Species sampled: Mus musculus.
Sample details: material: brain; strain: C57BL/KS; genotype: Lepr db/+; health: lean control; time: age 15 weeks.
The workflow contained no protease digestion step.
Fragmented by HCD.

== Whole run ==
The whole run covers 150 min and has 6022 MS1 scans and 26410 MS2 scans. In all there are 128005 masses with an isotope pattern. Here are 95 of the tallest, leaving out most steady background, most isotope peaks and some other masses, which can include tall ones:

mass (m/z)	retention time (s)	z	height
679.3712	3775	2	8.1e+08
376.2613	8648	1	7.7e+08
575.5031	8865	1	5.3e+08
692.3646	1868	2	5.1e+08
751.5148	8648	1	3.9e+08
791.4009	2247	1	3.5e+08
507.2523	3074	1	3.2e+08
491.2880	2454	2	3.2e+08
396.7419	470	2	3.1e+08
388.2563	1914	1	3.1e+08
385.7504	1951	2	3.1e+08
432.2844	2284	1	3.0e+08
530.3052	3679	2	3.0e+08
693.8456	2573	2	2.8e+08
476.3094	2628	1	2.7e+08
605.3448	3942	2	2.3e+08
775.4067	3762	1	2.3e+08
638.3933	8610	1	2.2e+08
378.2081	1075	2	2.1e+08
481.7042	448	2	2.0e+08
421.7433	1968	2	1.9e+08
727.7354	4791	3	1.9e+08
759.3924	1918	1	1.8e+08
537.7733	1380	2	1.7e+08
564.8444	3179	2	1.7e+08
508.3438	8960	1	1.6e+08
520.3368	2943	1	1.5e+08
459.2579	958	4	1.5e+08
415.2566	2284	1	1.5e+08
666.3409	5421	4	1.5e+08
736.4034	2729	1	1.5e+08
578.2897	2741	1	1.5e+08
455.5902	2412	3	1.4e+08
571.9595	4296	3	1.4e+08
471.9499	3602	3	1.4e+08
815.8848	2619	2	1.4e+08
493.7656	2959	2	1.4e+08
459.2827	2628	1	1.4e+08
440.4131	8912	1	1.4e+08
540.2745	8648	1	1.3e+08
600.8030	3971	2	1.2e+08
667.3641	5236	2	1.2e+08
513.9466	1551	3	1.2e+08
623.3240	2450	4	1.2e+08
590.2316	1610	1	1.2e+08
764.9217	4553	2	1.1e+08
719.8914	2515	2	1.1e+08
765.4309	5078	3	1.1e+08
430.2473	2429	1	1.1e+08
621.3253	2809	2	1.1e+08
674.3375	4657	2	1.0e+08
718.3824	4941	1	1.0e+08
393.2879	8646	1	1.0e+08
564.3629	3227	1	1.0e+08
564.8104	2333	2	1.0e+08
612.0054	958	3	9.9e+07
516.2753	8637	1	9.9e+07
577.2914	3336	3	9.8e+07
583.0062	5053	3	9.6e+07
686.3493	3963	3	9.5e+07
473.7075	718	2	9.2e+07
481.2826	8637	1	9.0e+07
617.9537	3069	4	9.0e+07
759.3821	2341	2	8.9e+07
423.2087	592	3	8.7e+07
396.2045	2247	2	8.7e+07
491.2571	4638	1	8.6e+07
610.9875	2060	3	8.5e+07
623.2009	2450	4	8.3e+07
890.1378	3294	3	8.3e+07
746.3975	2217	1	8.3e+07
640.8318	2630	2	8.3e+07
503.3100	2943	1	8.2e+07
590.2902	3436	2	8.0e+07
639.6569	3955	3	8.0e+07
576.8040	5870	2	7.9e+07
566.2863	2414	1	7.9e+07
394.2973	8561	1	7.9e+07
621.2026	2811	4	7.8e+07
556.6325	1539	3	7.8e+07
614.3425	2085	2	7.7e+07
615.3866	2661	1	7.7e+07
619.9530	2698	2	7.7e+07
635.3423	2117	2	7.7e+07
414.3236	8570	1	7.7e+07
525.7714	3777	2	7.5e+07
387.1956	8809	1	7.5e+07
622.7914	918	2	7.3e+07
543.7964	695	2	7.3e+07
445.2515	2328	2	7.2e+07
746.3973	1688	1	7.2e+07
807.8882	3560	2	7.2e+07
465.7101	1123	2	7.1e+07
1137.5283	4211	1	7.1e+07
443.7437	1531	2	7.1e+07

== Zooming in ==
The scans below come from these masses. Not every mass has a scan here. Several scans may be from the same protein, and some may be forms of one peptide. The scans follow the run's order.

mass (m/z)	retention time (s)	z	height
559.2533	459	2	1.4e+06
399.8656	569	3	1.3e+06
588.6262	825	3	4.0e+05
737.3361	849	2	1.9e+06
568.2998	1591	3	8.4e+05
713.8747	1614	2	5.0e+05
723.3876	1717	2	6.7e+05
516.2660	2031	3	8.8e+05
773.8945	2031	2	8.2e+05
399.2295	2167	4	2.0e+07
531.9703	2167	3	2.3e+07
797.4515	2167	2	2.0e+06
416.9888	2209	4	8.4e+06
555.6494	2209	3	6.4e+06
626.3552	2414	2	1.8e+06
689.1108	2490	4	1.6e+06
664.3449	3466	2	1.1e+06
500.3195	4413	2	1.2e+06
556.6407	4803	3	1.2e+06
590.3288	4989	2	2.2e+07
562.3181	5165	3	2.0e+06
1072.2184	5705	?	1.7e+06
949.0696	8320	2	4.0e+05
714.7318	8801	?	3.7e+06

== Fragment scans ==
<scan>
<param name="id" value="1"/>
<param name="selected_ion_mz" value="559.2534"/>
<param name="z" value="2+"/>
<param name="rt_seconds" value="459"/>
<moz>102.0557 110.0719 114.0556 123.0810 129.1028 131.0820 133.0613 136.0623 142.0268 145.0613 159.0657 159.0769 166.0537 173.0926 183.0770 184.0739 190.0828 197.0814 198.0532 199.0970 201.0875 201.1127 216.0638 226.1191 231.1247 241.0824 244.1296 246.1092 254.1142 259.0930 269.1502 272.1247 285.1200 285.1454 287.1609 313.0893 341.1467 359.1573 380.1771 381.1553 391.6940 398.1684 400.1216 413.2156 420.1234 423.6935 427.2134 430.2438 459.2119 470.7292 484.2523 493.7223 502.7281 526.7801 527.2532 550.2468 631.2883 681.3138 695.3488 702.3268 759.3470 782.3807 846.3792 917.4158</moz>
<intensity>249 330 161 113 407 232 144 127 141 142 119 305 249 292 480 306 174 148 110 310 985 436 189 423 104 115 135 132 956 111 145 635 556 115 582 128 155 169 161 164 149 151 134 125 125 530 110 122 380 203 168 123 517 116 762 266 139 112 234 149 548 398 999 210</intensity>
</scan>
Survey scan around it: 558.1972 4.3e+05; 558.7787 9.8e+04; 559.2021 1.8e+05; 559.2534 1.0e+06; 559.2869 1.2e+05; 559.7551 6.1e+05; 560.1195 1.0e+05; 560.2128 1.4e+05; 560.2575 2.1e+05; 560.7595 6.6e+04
Interpreted peaks:
102.0557,immonium E
110.0719,immonium H
114.0556,b1
131.0820,SA-CO internal
145.0613,SG internal
159.0769,SA internal
173.0926,a2
183.0770,b2-H2O
201.0875,b2
244.1296,a3
246.1092,SAS internal
254.1142,b3-H2O
272.1247,b3
285.1200,y2
341.1467,b4-H2O
359.1573,b4
380.1771,y7^2
391.6940,y8-CH4SO^2
398.1684,b5-H2O
413.2156,y3
423.6935,y8^2
427.2134,y9-CH4SO^2
459.2119,y9^2
470.7292,y10-CH4SO^2
484.2523,y4
493.7223,y10-H2O^2
502.7281,y10^2
527.2532,p-CH4SO^2
550.2468,p-H2O^2
631.2883,y5
695.3488,y7-CH4SO
702.3268,y6
759.3470,y7
782.3807,y8-CH4SO
846.3792,y8
917.4158,y9
Assignment: (ac)-ASASGAM(ox)AKHE (confidence 0.99)
Protein: Vesicle-associated membrane protein-associated protein A (Vapa, Q9WV55)

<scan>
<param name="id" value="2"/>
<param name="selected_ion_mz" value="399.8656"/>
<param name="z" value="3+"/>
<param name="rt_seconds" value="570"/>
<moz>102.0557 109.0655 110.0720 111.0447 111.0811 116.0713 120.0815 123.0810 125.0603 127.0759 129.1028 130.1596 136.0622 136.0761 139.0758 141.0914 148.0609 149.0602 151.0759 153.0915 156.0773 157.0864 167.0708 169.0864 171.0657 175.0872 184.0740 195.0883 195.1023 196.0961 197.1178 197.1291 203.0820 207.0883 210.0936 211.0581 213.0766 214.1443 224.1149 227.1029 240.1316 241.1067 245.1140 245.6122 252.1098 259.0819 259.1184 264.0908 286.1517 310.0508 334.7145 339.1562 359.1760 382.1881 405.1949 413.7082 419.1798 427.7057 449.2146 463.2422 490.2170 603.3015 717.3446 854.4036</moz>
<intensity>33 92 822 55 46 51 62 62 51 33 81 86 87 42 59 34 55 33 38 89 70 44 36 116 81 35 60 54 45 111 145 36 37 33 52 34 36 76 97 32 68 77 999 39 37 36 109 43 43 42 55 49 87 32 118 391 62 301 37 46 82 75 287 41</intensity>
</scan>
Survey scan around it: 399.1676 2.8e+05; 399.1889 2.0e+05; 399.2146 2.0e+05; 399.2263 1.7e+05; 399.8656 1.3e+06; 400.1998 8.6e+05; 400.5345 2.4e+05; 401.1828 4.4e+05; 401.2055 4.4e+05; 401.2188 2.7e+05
Interpreted peaks:
102.0557,immonium E
110.0720,immonium H
148.0609,y1
195.0883,b2
197.1291,VP internal
210.0936,b4^2
224.1149,NH-CO internal
227.1029,y2-H2O
245.1140,y2
245.6122,b5^2
252.1098,NH internal
359.1760,b7^2
419.1798,b4
427.7057,b8^2
490.2170,b5
603.3015,b6
717.3446,b7
854.4036,b8
Assignment: HGSHAINHVPE (confidence 0.99)
Protein: Platelet-derived growth factor subunit A (Pdgfa, P20033)

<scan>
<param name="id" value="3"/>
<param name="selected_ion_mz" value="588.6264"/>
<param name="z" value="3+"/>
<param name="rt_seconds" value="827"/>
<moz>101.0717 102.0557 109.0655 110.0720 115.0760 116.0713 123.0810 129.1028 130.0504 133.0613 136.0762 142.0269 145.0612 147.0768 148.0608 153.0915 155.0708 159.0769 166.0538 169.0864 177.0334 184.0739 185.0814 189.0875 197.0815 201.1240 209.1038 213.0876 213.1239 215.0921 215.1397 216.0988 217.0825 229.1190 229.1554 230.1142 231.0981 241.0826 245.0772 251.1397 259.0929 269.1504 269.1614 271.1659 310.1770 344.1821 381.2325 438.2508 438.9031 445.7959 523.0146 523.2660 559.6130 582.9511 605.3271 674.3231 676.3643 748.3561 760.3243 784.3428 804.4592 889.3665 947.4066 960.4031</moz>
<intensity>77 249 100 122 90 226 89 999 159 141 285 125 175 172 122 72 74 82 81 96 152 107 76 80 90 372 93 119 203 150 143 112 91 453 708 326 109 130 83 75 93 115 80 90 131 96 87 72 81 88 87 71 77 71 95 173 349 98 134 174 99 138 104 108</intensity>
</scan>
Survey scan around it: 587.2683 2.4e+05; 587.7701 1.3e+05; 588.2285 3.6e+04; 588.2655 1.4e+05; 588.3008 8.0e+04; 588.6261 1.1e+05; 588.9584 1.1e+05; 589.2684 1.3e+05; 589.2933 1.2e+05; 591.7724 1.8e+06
Interpreted peaks:
102.0557,immonium E
438.2508,y8^2
582.9511,p-NH3^3
605.3271,y5
676.3643,y6
760.3243,b7
804.4592,y7
889.3665,b8
960.4031,b9
Assignment: RSSANEDEAKAETIRS (confidence 0.90)
Protein: Synapsin-2 (Syn2, Q64332)

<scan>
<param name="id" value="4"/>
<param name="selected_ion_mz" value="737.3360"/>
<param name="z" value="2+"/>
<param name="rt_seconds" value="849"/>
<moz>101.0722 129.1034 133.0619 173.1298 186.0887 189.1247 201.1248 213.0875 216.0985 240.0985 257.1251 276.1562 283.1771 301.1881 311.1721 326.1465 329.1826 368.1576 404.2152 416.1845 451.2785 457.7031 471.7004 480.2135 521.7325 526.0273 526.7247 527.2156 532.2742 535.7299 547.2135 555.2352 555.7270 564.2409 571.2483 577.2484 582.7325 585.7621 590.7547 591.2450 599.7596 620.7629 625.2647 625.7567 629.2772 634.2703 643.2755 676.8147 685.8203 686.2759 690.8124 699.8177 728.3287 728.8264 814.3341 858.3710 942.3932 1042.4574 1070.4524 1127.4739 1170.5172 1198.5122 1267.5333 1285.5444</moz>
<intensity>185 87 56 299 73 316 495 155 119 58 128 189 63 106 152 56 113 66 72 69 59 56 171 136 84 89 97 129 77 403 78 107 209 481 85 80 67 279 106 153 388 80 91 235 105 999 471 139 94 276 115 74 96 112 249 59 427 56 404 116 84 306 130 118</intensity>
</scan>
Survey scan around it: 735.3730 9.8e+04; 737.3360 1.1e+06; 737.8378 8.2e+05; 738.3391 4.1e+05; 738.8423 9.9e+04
Interpreted peaks:
101.0722,immonium Q
173.1298,SL-CO internal
186.0887,QG internal
189.1247,y2
201.1248,SL internal
213.0875,b2
216.0985,GAS internal
257.1251,QQ internal
276.1562,y3
329.1826,y4-H2O
404.2152,y5
471.7004,b8^2
526.7247,b9-H2O^2
527.2156,b9-NH3^2
532.2742,y6
535.7299,b9^2
555.2352,b10-H2O^2
555.7270,b10-NH3^2
564.2409,b10^2
571.2483,b5
590.7547,b11-H2O^2
591.2450,b11-NH3^2
599.7596,b11^2
634.2703,b12-H2O^2
643.2755,b12^2
686.2759,b6
690.8124,b13-H2O^2
699.8177,b13^2
728.3287,p-H2O^2
728.8264,p-NH3^2
814.3341,b7
942.3932,b8
1042.4574,a9
1070.4524,b9
1127.4739,b10
1170.5172,a11
1198.5122,b11
1267.5333,b12-H2O
1285.5444,b12
Assignment: PDSRDDQQQGASLG (confidence 0.99)
Protein: Long-chain-fatty-acid--CoA ligase ACSBG1 (Acsbg1, Q99PU5)

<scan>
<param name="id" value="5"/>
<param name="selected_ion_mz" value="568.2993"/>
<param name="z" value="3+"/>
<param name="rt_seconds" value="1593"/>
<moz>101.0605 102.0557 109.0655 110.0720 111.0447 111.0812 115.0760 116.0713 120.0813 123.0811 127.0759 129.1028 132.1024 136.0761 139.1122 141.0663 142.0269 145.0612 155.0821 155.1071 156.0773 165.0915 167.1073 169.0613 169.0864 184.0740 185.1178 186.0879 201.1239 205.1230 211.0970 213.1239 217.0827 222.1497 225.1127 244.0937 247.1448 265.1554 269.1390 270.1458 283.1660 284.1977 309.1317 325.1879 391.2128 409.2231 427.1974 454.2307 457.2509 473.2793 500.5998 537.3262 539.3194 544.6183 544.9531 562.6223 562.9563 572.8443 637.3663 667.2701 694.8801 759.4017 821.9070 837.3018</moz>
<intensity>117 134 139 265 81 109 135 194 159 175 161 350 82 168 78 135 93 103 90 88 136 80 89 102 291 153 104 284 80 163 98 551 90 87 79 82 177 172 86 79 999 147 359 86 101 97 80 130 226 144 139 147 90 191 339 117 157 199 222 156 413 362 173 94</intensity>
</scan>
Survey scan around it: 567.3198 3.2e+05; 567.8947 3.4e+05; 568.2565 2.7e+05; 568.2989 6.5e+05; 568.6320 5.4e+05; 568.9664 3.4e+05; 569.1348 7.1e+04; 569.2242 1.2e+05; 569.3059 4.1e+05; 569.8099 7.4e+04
Interpreted peaks:
102.0557,immonium E
169.0613,b2-NH3
186.0879,b2
473.2793,y8^2
537.3262,y9^2
544.6183,y14^3
544.9531,y14^3 iso1
562.6223,p-NH3^3
562.9563,p-NH3^3 iso1
572.8443,y10^2
637.3663,y11^2
694.8801,y12^2
759.4017,y13^2
Assignment: ANEDEAKAETIRSLR (confidence 0.90)
Protein: Synapsin-2 (Syn2, Q64332)

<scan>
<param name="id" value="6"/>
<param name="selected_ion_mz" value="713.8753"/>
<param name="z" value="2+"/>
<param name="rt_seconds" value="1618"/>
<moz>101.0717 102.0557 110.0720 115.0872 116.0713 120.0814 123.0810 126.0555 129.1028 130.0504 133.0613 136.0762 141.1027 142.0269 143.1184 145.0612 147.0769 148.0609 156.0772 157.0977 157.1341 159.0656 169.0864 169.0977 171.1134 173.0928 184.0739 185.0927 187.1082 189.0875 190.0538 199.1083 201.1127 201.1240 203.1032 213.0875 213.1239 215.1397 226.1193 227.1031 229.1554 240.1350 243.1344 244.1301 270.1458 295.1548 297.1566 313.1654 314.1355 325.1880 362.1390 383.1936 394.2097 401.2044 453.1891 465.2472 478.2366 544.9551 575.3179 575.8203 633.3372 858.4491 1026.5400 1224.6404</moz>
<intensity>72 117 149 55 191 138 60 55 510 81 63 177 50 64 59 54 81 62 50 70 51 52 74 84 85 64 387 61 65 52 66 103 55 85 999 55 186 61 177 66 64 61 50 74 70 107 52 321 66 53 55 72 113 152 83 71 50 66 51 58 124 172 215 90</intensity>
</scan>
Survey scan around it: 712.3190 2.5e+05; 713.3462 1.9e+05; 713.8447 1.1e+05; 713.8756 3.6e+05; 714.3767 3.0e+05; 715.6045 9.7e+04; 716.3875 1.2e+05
Interpreted peaks:
101.0717,immonium Q
141.1027,a2
169.0977,b2
185.0927,y2-H2O
203.1032,y2
240.1350,b3
270.1458,APT internal
297.1566,APQ internal
383.1936,y4-H2O
394.2097,PAPQ internal
401.2044,y4
465.2472,b5
633.3372,b7
858.4491,b9
1026.5400,b11
1224.6404,b13
Assignment: APAPQPAPQPAPTPS (confidence 0.99)
Protein: Synapsin-2 (Syn2, Q64332)

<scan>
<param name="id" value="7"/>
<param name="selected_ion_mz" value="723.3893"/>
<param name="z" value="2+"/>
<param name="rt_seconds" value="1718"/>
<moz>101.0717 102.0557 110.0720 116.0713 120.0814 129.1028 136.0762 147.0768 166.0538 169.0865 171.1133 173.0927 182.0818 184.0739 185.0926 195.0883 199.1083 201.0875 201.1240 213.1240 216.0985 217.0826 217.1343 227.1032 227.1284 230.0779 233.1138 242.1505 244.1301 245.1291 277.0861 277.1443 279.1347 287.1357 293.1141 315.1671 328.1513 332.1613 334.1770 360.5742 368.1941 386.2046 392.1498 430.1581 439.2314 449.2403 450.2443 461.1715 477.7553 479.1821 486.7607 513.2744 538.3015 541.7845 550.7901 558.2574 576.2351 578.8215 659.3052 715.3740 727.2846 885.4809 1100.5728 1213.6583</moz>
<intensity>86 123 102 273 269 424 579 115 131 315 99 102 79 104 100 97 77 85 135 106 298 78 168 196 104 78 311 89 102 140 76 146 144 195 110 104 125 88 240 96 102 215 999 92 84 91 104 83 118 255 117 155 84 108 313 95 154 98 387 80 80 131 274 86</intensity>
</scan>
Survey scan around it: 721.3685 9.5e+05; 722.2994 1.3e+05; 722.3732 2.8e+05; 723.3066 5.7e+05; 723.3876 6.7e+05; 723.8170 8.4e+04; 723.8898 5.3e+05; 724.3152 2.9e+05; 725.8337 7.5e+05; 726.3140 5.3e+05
Interpreted peaks:
101.0717,immonium Q
216.0985,b2
233.1138,y2
242.1505,AGL internal
244.1301,TAA internal
287.1357,b3
368.1941,b4-H2O
386.2046,b4
477.7553,b10-H2O^2
486.7607,b10^2
513.2744,b11-H2O^2
541.7845,b12-H2O^2
550.7901,b12^2
885.4809,b9
1100.5728,b12
1213.6583,b13
Assignment: SQAVKQTAASAGLVD (confidence 0.99)
Protein: Synapsin-2 (Syn2, Q64332)

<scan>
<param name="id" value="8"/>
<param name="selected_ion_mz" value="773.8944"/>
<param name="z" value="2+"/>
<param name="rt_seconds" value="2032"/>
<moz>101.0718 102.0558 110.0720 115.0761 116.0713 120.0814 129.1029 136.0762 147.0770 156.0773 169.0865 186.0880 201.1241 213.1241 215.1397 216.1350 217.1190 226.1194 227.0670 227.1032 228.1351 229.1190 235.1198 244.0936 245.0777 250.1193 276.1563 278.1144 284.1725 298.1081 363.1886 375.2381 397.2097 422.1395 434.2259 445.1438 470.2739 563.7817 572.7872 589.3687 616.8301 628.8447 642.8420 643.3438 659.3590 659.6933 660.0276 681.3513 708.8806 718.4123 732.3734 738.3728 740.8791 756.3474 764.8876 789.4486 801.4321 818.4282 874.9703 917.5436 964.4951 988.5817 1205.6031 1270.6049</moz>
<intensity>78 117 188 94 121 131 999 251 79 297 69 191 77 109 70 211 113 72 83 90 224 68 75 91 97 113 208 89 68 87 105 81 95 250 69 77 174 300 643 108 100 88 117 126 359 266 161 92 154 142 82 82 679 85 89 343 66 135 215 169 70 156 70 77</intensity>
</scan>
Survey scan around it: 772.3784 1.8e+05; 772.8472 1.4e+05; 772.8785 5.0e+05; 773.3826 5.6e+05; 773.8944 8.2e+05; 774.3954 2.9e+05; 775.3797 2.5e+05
Relative to scan 5, this peptide measures about 156.10 Da lighter. The peaks in common include that scan's b2. Moved by the same mass, divided by the ion's charge: that scan's y12^2 to 616.8301 (y11^2 here), y13^2 to 681.3513 (y12^2 here).
Interpreted peaks:
102.0558,immonium E
186.0880,b2
201.1241,y2-H2O
298.1081,b3-NH3
375.2381,y3
589.3687,y5
616.8301,y11^2
681.3513,y12^2
718.4123,y6
738.3728,y13^2
764.8876,p-H2O^2
789.4486,y7
917.5436,y8
988.5817,y9
Assignment: ANEDEAKAETIRSL (confidence 0.99)
Protein: Synapsin-2 (Syn2, Q64332)

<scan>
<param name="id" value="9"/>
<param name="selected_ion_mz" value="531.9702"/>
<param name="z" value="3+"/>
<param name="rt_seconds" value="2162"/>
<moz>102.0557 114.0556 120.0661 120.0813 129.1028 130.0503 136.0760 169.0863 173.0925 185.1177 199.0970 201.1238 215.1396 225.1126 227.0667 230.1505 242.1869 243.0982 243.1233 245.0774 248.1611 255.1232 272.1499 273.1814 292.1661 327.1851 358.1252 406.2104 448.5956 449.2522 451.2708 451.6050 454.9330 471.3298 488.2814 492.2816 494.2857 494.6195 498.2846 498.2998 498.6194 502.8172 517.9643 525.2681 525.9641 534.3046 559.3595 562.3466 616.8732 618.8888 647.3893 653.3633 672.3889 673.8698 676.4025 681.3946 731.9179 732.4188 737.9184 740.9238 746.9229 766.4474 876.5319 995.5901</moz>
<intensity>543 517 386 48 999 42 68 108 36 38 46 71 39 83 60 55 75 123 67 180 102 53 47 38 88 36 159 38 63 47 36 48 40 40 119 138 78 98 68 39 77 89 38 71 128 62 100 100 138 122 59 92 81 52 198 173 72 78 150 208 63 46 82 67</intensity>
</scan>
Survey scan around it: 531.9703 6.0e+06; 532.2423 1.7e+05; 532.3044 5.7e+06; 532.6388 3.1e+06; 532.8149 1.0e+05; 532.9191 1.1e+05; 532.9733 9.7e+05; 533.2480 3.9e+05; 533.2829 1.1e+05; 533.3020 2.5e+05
Interpreted peaks:
102.0557,y1-H2O
114.0556,b1
120.0661,y1
136.0760,immonium Y
227.0667,ED-H2O internal
230.1505,y2-H2O
242.1869,IK internal
243.0982,b2
245.0774,ED internal
248.1611,y2
292.1661,YK internal
327.1851,y5^2
358.1252,b3
406.2104,b7-NH3^2
451.2708,y11^3
451.6050,y11^3 iso1
471.3298,IKTK internal
494.2857,y12^3
494.6195,y12^3 iso1
498.2998,y8^2
525.2681,y4
525.9641,p-H2O^3
534.3046,KNYK internal
562.3466,y9^2
618.8888,y10^2
653.3633,y5
673.8698,b11^2
676.4025,y11^2
731.9179,y12-H2O^2
732.4188,y12-H2O^2 iso1
737.9184,b12^2
740.9238,y12^2
766.4474,y6
876.5319,y7-H2O
995.5901,y8
Assignment: (ac)-AEDIKTKIKNYKT (confidence 0.99)
Protein: Cytochrome c oxidase subunit 6B1 (Cox6b1, P56391)

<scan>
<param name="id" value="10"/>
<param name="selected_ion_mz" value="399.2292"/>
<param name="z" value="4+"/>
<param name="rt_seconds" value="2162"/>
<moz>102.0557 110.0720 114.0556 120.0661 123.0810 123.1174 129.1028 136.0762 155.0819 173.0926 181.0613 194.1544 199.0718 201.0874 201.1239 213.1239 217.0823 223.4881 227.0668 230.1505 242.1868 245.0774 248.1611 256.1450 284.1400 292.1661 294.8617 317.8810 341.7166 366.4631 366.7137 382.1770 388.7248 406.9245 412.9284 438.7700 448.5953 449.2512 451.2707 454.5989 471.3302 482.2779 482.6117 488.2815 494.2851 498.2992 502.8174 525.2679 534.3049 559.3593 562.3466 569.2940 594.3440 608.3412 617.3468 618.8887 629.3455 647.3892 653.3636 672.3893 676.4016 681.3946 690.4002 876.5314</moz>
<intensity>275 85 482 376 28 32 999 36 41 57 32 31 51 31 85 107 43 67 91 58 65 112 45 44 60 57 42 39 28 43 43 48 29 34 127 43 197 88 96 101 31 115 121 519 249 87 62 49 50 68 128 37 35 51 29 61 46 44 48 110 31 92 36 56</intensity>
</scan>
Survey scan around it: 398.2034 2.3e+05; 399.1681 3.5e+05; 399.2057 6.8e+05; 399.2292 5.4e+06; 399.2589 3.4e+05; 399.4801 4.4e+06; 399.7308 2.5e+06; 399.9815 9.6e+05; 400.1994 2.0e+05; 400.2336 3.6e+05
The same neutral mass as scan 9, at another charge and at about the same time. Recurring here: scan 9's y4, y5, y8^2, y9^2, y10^2, y11^2, y11^3 and y12^3.
Interpreted peaks:
102.0557,y1-H2O
114.0556,b1
120.0661,y1
136.0762,immonium Y
230.1505,y2-H2O
248.1611,y2
412.9284,y10^3
438.7700,y7-H2O^2
451.2707,y11^3
471.3302,IKTK internal
494.2851,y12^3
498.2992,y8^2
525.2679,y4
534.3049,KNYK internal
562.3466,y9^2
618.8887,y10^2
653.3636,y5
676.4016,y11^2
876.5314,y7-H2O
Assignment: (ac)-AEDIKTKIKNYKT (confidence 0.99)
Protein: Cytochrome c oxidase subunit 6B1 (Cox6b1, P56391)

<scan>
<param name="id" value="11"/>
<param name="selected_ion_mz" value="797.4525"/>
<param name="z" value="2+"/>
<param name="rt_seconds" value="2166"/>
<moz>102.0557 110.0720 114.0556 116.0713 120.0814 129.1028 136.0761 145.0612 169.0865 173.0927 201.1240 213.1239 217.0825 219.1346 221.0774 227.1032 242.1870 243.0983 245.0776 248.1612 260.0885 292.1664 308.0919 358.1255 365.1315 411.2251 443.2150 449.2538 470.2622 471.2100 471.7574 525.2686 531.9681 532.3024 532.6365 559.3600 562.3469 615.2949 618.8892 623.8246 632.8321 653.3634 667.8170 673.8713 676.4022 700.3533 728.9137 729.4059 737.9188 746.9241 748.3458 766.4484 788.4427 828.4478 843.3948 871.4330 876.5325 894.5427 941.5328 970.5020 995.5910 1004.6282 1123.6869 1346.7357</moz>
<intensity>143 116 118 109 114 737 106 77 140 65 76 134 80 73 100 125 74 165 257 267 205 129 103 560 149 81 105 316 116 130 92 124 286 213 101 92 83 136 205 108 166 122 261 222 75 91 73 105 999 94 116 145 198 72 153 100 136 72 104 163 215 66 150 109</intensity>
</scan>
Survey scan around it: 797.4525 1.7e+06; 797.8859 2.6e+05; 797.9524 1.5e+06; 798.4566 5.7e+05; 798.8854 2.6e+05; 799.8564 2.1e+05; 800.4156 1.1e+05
Same neutral mass as scan 9, in a different charge state and at about the same time. Shared peaks include scan 9's y2, y4, y5, y6, y8, y9^2, y10^2 and y11^2.
Interpreted peaks:
102.0557,y1-H2O
114.0556,b1
136.0761,immonium Y
217.0825,ED-CO internal
242.1870,IK internal
243.0983,b2
245.0776,ED internal
248.1612,y2
292.1664,YK internal
358.1255,b3
411.2251,y3
443.2150,a4
471.2100,b4
525.2686,y4
562.3469,y9^2
618.8892,y10^2
653.3634,y5
673.8713,b11^2
676.4022,y11^2
700.3533,b6
728.9137,b12-H2O^2
729.4059,b12-NH3^2
737.9188,b12^2
766.4484,y6
788.4427,p-H2O^2
828.4478,b7
876.5325,y7-H2O
894.5427,y7
941.5328,b8
995.5910,y8
1123.6869,y9
1346.7357,b11
Assignment: (ac)-AEDIKTKIKNYKT (confidence 0.99)
Protein: Cytochrome c oxidase subunit 6B1 (Cox6b1, P56391)

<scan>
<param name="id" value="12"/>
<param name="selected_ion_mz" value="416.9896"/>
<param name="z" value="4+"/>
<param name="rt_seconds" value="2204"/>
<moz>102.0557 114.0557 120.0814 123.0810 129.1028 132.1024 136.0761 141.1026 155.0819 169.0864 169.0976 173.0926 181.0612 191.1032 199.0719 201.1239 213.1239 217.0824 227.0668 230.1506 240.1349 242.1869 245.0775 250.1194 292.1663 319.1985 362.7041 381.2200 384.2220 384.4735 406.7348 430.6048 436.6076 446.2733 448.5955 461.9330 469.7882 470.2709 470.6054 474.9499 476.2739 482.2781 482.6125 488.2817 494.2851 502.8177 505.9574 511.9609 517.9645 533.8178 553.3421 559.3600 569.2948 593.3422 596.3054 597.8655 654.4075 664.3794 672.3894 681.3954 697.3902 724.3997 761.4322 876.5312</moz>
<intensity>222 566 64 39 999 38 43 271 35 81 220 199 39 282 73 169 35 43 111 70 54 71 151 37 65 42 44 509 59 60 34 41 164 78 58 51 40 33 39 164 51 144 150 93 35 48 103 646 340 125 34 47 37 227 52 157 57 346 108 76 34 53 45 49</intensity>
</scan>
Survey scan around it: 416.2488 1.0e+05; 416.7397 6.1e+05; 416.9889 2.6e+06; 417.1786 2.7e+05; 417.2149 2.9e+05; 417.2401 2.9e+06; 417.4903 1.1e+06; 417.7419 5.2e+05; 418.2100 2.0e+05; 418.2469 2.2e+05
Compared with scan 11, the neutral mass is about 71.04 Da heavier. The peaks in common include that scan's b1. Shifted by that mass, divided by the ion's charge: scan 11's y2 to 319.1985 (y3 here), y4 to 596.3054 (y5 here), y5 to 724.3997 (y6 here), y9^2 to 597.8655 (y10^2 here), y10^2 to 654.4075 (y11^2 here).
Interpreted peaks:
102.0557,immonium E
114.0557,b1
136.0761,immonium Y
173.0926,y2-H2O
191.1032,y2
319.1985,y3
362.7041,y6^2
436.6076,y11^3
474.9499,y12^3
517.9645,y13^3
533.8178,y9^2
596.3054,y5
597.8655,y10^2
654.4075,y11^2
724.3997,y6
Assignment: (ac)-AEDIKTKIKNYKTA (confidence 0.99)
Protein: Cytochrome c oxidase subunit 6B1 (Cox6b1, P56391)

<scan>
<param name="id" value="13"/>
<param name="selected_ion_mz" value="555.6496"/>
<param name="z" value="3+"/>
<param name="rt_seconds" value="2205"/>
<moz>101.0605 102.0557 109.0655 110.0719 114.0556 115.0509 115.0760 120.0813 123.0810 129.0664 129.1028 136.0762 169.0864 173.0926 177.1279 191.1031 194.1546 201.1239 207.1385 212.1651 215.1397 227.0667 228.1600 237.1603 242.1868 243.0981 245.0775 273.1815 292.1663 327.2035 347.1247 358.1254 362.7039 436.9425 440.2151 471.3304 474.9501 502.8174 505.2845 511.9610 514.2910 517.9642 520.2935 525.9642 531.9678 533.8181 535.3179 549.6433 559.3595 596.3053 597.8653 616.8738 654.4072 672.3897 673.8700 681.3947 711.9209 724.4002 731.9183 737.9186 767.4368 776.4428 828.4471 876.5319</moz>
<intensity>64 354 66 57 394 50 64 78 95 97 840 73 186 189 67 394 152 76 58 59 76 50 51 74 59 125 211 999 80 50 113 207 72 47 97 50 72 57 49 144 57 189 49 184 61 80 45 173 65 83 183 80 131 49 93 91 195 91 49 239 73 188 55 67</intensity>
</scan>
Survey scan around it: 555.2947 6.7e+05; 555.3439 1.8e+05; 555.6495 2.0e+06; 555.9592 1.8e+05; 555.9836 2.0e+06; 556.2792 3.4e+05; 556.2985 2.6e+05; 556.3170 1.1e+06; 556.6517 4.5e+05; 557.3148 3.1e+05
Same neutral mass as scan 12, at another charge and at about the same time. Recurring here: that scan's y5, y6, y6^2, y9^2, y10^2, y11^2, y12^3 and y13^3.
Interpreted peaks:
102.0557,immonium E
114.0556,b1
136.0762,immonium Y
173.0926,y2-H2O
191.1031,y2
243.0981,b2
358.1254,b3
362.7039,y6^2
471.3304,IKTK internal
474.9501,y12^3
517.9642,y13^3
533.8181,y9^2
535.3179,b9^2
549.6433,p-H2O^3
596.3053,y5
597.8653,y10^2
654.4072,y11^2
673.8700,b11^2
711.9209,y12^2
724.4002,y6
737.9186,b12^2
767.4368,y13-H2O^2
776.4428,y13^2
828.4471,b7
Assignment: (ac)-AEDIKTKIKNYKTA (confidence 0.99)
Protein: Cytochrome c oxidase subunit 6B1 (Cox6b1, P56391)

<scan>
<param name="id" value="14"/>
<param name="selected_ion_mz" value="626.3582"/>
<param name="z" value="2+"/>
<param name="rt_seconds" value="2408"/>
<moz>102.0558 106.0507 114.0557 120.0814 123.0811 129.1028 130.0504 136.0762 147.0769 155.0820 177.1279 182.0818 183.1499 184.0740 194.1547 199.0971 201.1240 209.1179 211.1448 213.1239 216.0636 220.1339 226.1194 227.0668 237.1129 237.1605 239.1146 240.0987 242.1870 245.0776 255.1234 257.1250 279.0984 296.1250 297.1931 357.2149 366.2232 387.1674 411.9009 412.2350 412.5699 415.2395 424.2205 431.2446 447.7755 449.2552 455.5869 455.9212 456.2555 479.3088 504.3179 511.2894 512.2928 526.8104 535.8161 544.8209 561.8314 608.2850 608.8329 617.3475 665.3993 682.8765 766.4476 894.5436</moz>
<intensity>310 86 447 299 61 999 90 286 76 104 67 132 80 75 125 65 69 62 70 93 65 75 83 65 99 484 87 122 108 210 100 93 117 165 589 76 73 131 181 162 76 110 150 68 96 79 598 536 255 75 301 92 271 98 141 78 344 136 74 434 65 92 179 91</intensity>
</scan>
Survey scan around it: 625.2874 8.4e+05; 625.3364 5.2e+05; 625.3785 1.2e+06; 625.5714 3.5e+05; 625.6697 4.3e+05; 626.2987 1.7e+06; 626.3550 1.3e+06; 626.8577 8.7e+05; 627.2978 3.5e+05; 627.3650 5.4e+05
Interpreted peaks:
102.0558,a1
136.0762,immonium Y
182.0818,y1
227.0668,b2-H2O
245.0776,b2
279.0984,y2-NH3
296.1250,y2
357.2149,DIK internal
424.2205,y3
447.7755,y7^2
504.3179,y8^2
526.8104,b9-H2O^2
535.8161,b9^2
561.8314,y9^2
617.3475,p-H2O^2
665.3993,y5
766.4476,y6
894.5436,y7
Assignment: EDIKTKIKNY (confidence 0.99)
Protein: Cytochrome c oxidase subunit 6B1 (Cox6b1, P56391)

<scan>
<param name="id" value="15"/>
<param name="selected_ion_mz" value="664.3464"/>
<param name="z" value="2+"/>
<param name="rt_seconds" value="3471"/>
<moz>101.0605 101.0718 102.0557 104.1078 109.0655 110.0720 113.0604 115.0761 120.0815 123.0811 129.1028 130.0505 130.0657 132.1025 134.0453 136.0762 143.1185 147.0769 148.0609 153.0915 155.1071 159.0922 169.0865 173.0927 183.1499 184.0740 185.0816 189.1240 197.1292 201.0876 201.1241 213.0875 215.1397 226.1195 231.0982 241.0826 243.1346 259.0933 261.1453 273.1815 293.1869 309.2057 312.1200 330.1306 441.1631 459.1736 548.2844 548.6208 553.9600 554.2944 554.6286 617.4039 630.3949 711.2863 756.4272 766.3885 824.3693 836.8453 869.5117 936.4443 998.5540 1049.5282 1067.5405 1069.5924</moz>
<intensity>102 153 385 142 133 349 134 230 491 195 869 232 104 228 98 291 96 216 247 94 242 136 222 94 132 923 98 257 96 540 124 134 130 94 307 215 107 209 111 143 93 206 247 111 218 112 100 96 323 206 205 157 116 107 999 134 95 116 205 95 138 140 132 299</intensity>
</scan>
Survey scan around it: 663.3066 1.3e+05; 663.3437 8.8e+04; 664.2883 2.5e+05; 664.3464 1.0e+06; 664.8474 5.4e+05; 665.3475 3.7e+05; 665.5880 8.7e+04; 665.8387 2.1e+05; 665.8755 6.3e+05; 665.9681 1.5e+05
Interpreted peaks:
102.0557,a1
130.0505,y1-H2O
148.0609,y1
231.0982,a2
241.0826,b2-H2O
243.1346,y2-H2O
259.0933,b2
261.1453,y2
312.1200,b3-H2O
330.1306,b3
441.1631,b4-H2O
459.1736,b4
756.4272,y6
869.5117,y7
936.4443,b8-H2O
998.5540,y8
1049.5282,b9-H2O
1067.5405,b9
1069.5924,y9
Assignment: EEAEIPRELIE (confidence 0.99)
Protein: Platelet-derived growth factor subunit A (Pdgfa, P20033)

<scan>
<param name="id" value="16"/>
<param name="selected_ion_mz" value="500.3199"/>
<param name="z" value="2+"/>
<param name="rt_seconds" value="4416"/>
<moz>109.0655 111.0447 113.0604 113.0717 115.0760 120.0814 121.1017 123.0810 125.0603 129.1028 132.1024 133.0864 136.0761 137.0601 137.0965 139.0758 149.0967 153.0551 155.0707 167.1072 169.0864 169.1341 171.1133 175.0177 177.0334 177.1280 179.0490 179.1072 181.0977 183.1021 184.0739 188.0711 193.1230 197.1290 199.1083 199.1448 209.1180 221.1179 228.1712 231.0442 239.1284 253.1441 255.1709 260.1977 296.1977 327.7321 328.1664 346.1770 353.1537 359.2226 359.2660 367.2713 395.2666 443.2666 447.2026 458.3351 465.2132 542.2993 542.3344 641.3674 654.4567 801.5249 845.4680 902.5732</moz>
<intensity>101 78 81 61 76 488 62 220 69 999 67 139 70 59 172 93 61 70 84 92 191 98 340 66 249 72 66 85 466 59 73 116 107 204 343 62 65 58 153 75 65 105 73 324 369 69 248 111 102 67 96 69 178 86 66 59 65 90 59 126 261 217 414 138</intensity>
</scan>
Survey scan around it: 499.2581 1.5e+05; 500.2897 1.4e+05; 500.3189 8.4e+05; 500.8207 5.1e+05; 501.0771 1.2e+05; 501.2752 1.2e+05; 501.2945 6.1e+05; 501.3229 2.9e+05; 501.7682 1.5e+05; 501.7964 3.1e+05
Interpreted peaks:
120.0814,immonium F
132.1024,y1
171.1133,a2
181.0977,b2-H2O
199.1083,b2
260.1977,y2
296.1977,PVV internal
327.7321,y6^2
328.1664,b3-H2O
346.1770,b3
359.2660,y3
395.2666,PVVV internal
443.2666,FPVV internal
458.3351,y4
542.2993,b5
641.3674,b6
654.4567,y6
801.5249,y7
902.5732,y8
Assignment: PTFPVVVKI (confidence 0.99)
Protein: Synapsin-2 (Syn2, Q64332)

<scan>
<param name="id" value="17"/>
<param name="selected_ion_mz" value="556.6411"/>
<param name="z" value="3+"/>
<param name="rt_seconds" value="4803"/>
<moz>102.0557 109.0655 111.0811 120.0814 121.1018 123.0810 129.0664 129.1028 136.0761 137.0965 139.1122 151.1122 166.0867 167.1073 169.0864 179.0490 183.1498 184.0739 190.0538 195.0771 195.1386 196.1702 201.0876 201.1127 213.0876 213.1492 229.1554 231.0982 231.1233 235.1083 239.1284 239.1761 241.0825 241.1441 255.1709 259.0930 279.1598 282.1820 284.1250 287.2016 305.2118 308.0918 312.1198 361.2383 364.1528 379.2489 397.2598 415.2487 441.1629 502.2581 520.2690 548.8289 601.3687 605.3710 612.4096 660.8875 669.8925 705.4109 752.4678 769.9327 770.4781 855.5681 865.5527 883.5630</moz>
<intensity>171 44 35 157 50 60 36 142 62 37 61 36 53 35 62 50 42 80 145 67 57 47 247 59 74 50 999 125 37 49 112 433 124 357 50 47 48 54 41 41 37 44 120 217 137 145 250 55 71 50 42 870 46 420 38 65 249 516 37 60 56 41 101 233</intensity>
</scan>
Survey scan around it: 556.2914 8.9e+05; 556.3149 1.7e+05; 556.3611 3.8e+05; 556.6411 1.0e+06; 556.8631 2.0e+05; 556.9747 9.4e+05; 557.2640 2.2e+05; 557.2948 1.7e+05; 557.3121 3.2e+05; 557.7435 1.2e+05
Interpreted peaks:
102.0557,a1
231.0982,a2
241.0825,b2-H2O
259.0930,b2
312.1198,b3-H2O
441.1629,b4-H2O
548.8289,y9^2
601.3687,y5
605.3710,y10^2
660.8875,y11-H2O^2
669.8925,y11^2
705.4109,y12^2
769.9327,y13^2
Assignment: EEAEIPRELIERLA (confidence 0.90)
Protein: Platelet-derived growth factor subunit A (Pdgfa, P20033)

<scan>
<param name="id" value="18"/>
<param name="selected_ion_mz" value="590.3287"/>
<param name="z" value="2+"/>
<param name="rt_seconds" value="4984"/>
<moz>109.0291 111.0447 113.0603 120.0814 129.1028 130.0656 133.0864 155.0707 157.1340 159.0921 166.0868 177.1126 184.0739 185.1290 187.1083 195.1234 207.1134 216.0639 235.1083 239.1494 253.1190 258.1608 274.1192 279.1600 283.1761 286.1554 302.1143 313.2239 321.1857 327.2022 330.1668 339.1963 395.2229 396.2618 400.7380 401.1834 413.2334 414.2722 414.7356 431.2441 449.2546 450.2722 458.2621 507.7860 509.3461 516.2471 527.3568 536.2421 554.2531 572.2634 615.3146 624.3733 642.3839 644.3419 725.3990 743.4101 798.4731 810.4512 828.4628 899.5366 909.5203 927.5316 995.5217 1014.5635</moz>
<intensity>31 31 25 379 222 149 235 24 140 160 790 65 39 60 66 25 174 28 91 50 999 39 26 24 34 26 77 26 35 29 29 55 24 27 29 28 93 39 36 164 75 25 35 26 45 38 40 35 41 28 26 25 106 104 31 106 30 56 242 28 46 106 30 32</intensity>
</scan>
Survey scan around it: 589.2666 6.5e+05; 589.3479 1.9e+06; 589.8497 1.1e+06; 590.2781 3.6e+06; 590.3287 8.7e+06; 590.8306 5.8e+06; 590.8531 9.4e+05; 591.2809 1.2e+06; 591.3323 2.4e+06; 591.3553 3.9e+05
Interpreted peaks: no assignments
Assignment: no reliable match

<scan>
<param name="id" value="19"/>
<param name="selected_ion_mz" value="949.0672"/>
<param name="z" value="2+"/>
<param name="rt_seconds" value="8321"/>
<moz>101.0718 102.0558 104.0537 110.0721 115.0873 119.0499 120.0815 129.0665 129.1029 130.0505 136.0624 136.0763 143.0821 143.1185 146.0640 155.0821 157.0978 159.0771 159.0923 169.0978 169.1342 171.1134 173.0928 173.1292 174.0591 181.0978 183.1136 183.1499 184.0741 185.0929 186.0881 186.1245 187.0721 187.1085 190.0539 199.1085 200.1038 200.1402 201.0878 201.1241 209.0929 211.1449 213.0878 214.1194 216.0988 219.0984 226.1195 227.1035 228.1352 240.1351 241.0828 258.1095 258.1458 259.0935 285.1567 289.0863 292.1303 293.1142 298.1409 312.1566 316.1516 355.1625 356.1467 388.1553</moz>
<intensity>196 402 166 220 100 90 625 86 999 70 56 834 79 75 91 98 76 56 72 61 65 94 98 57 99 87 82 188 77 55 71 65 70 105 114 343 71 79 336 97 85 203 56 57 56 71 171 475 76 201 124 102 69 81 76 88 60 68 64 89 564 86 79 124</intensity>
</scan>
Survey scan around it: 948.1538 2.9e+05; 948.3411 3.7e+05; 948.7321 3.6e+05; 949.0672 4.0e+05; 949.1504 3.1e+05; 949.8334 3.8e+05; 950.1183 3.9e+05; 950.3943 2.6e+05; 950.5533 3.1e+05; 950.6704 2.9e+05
Interpreted peaks: no assignments
Assignment: none found

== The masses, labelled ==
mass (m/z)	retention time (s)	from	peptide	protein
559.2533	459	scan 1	(ac)-ASASGAM(ox)AKHE	Vapa
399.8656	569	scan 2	HGSHAINHVPE	Pdgfa
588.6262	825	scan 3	RSSANEDEAKAETIRS	Syn2
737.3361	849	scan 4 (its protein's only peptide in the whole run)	PDSRDDQQQGASLG	Acsbg1 (rests on one peptide)
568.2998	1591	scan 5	ANEDEAKAETIRSLR	Syn2
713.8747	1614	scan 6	APAPQPAPQPAPTPS	Syn2
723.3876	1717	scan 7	SQAVKQTAASAGLVD	Syn2
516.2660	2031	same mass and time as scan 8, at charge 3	ANEDEAKAETIRSL	Syn2
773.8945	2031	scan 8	ANEDEAKAETIRSL	Syn2
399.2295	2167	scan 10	(ac)-AEDIKTKIKNYKT	Cox6b1
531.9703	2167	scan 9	(ac)-AEDIKTKIKNYKT	Cox6b1
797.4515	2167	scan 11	(ac)-AEDIKTKIKNYKT	Cox6b1
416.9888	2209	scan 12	(ac)-AEDIKTKIKNYKTA	Cox6b1
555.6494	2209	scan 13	(ac)-AEDIKTKIKNYKTA	Cox6b1
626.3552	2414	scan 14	EDIKTKIKNY	Cox6b1
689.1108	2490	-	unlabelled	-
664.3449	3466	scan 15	EEAEIPRELIE	Pdgfa
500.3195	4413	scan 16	PTFPVVVKI	Syn2
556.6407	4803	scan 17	EEAEIPRELIERLA	Pdgfa
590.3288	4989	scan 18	unlabelled	-
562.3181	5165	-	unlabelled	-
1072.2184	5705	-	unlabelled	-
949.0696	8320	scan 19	unlabelled	-
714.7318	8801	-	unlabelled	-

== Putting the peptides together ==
- Scans 2, 15 and 17: 3 peptides of Platelet-derived growth factor subunit A (Pdgfa, P20033). These scans cover residues 21-34 and 66-76 of its 211 residues.
- Scans 3, 5, 6, 7, 8 and 16: 6 peptides of Synapsin-2 (Syn2, Q64332). These scans cover residues 65-79, 89-103, 263-271 and 560-577 of its 586 residues.
- Scans 9, 10, 11, 12, 13 and 14: 3 peptides of Cytochrome c oxidase subunit 6B1 (Cox6b1, P56391). These scans cover residues 2-15 of its 86 residues.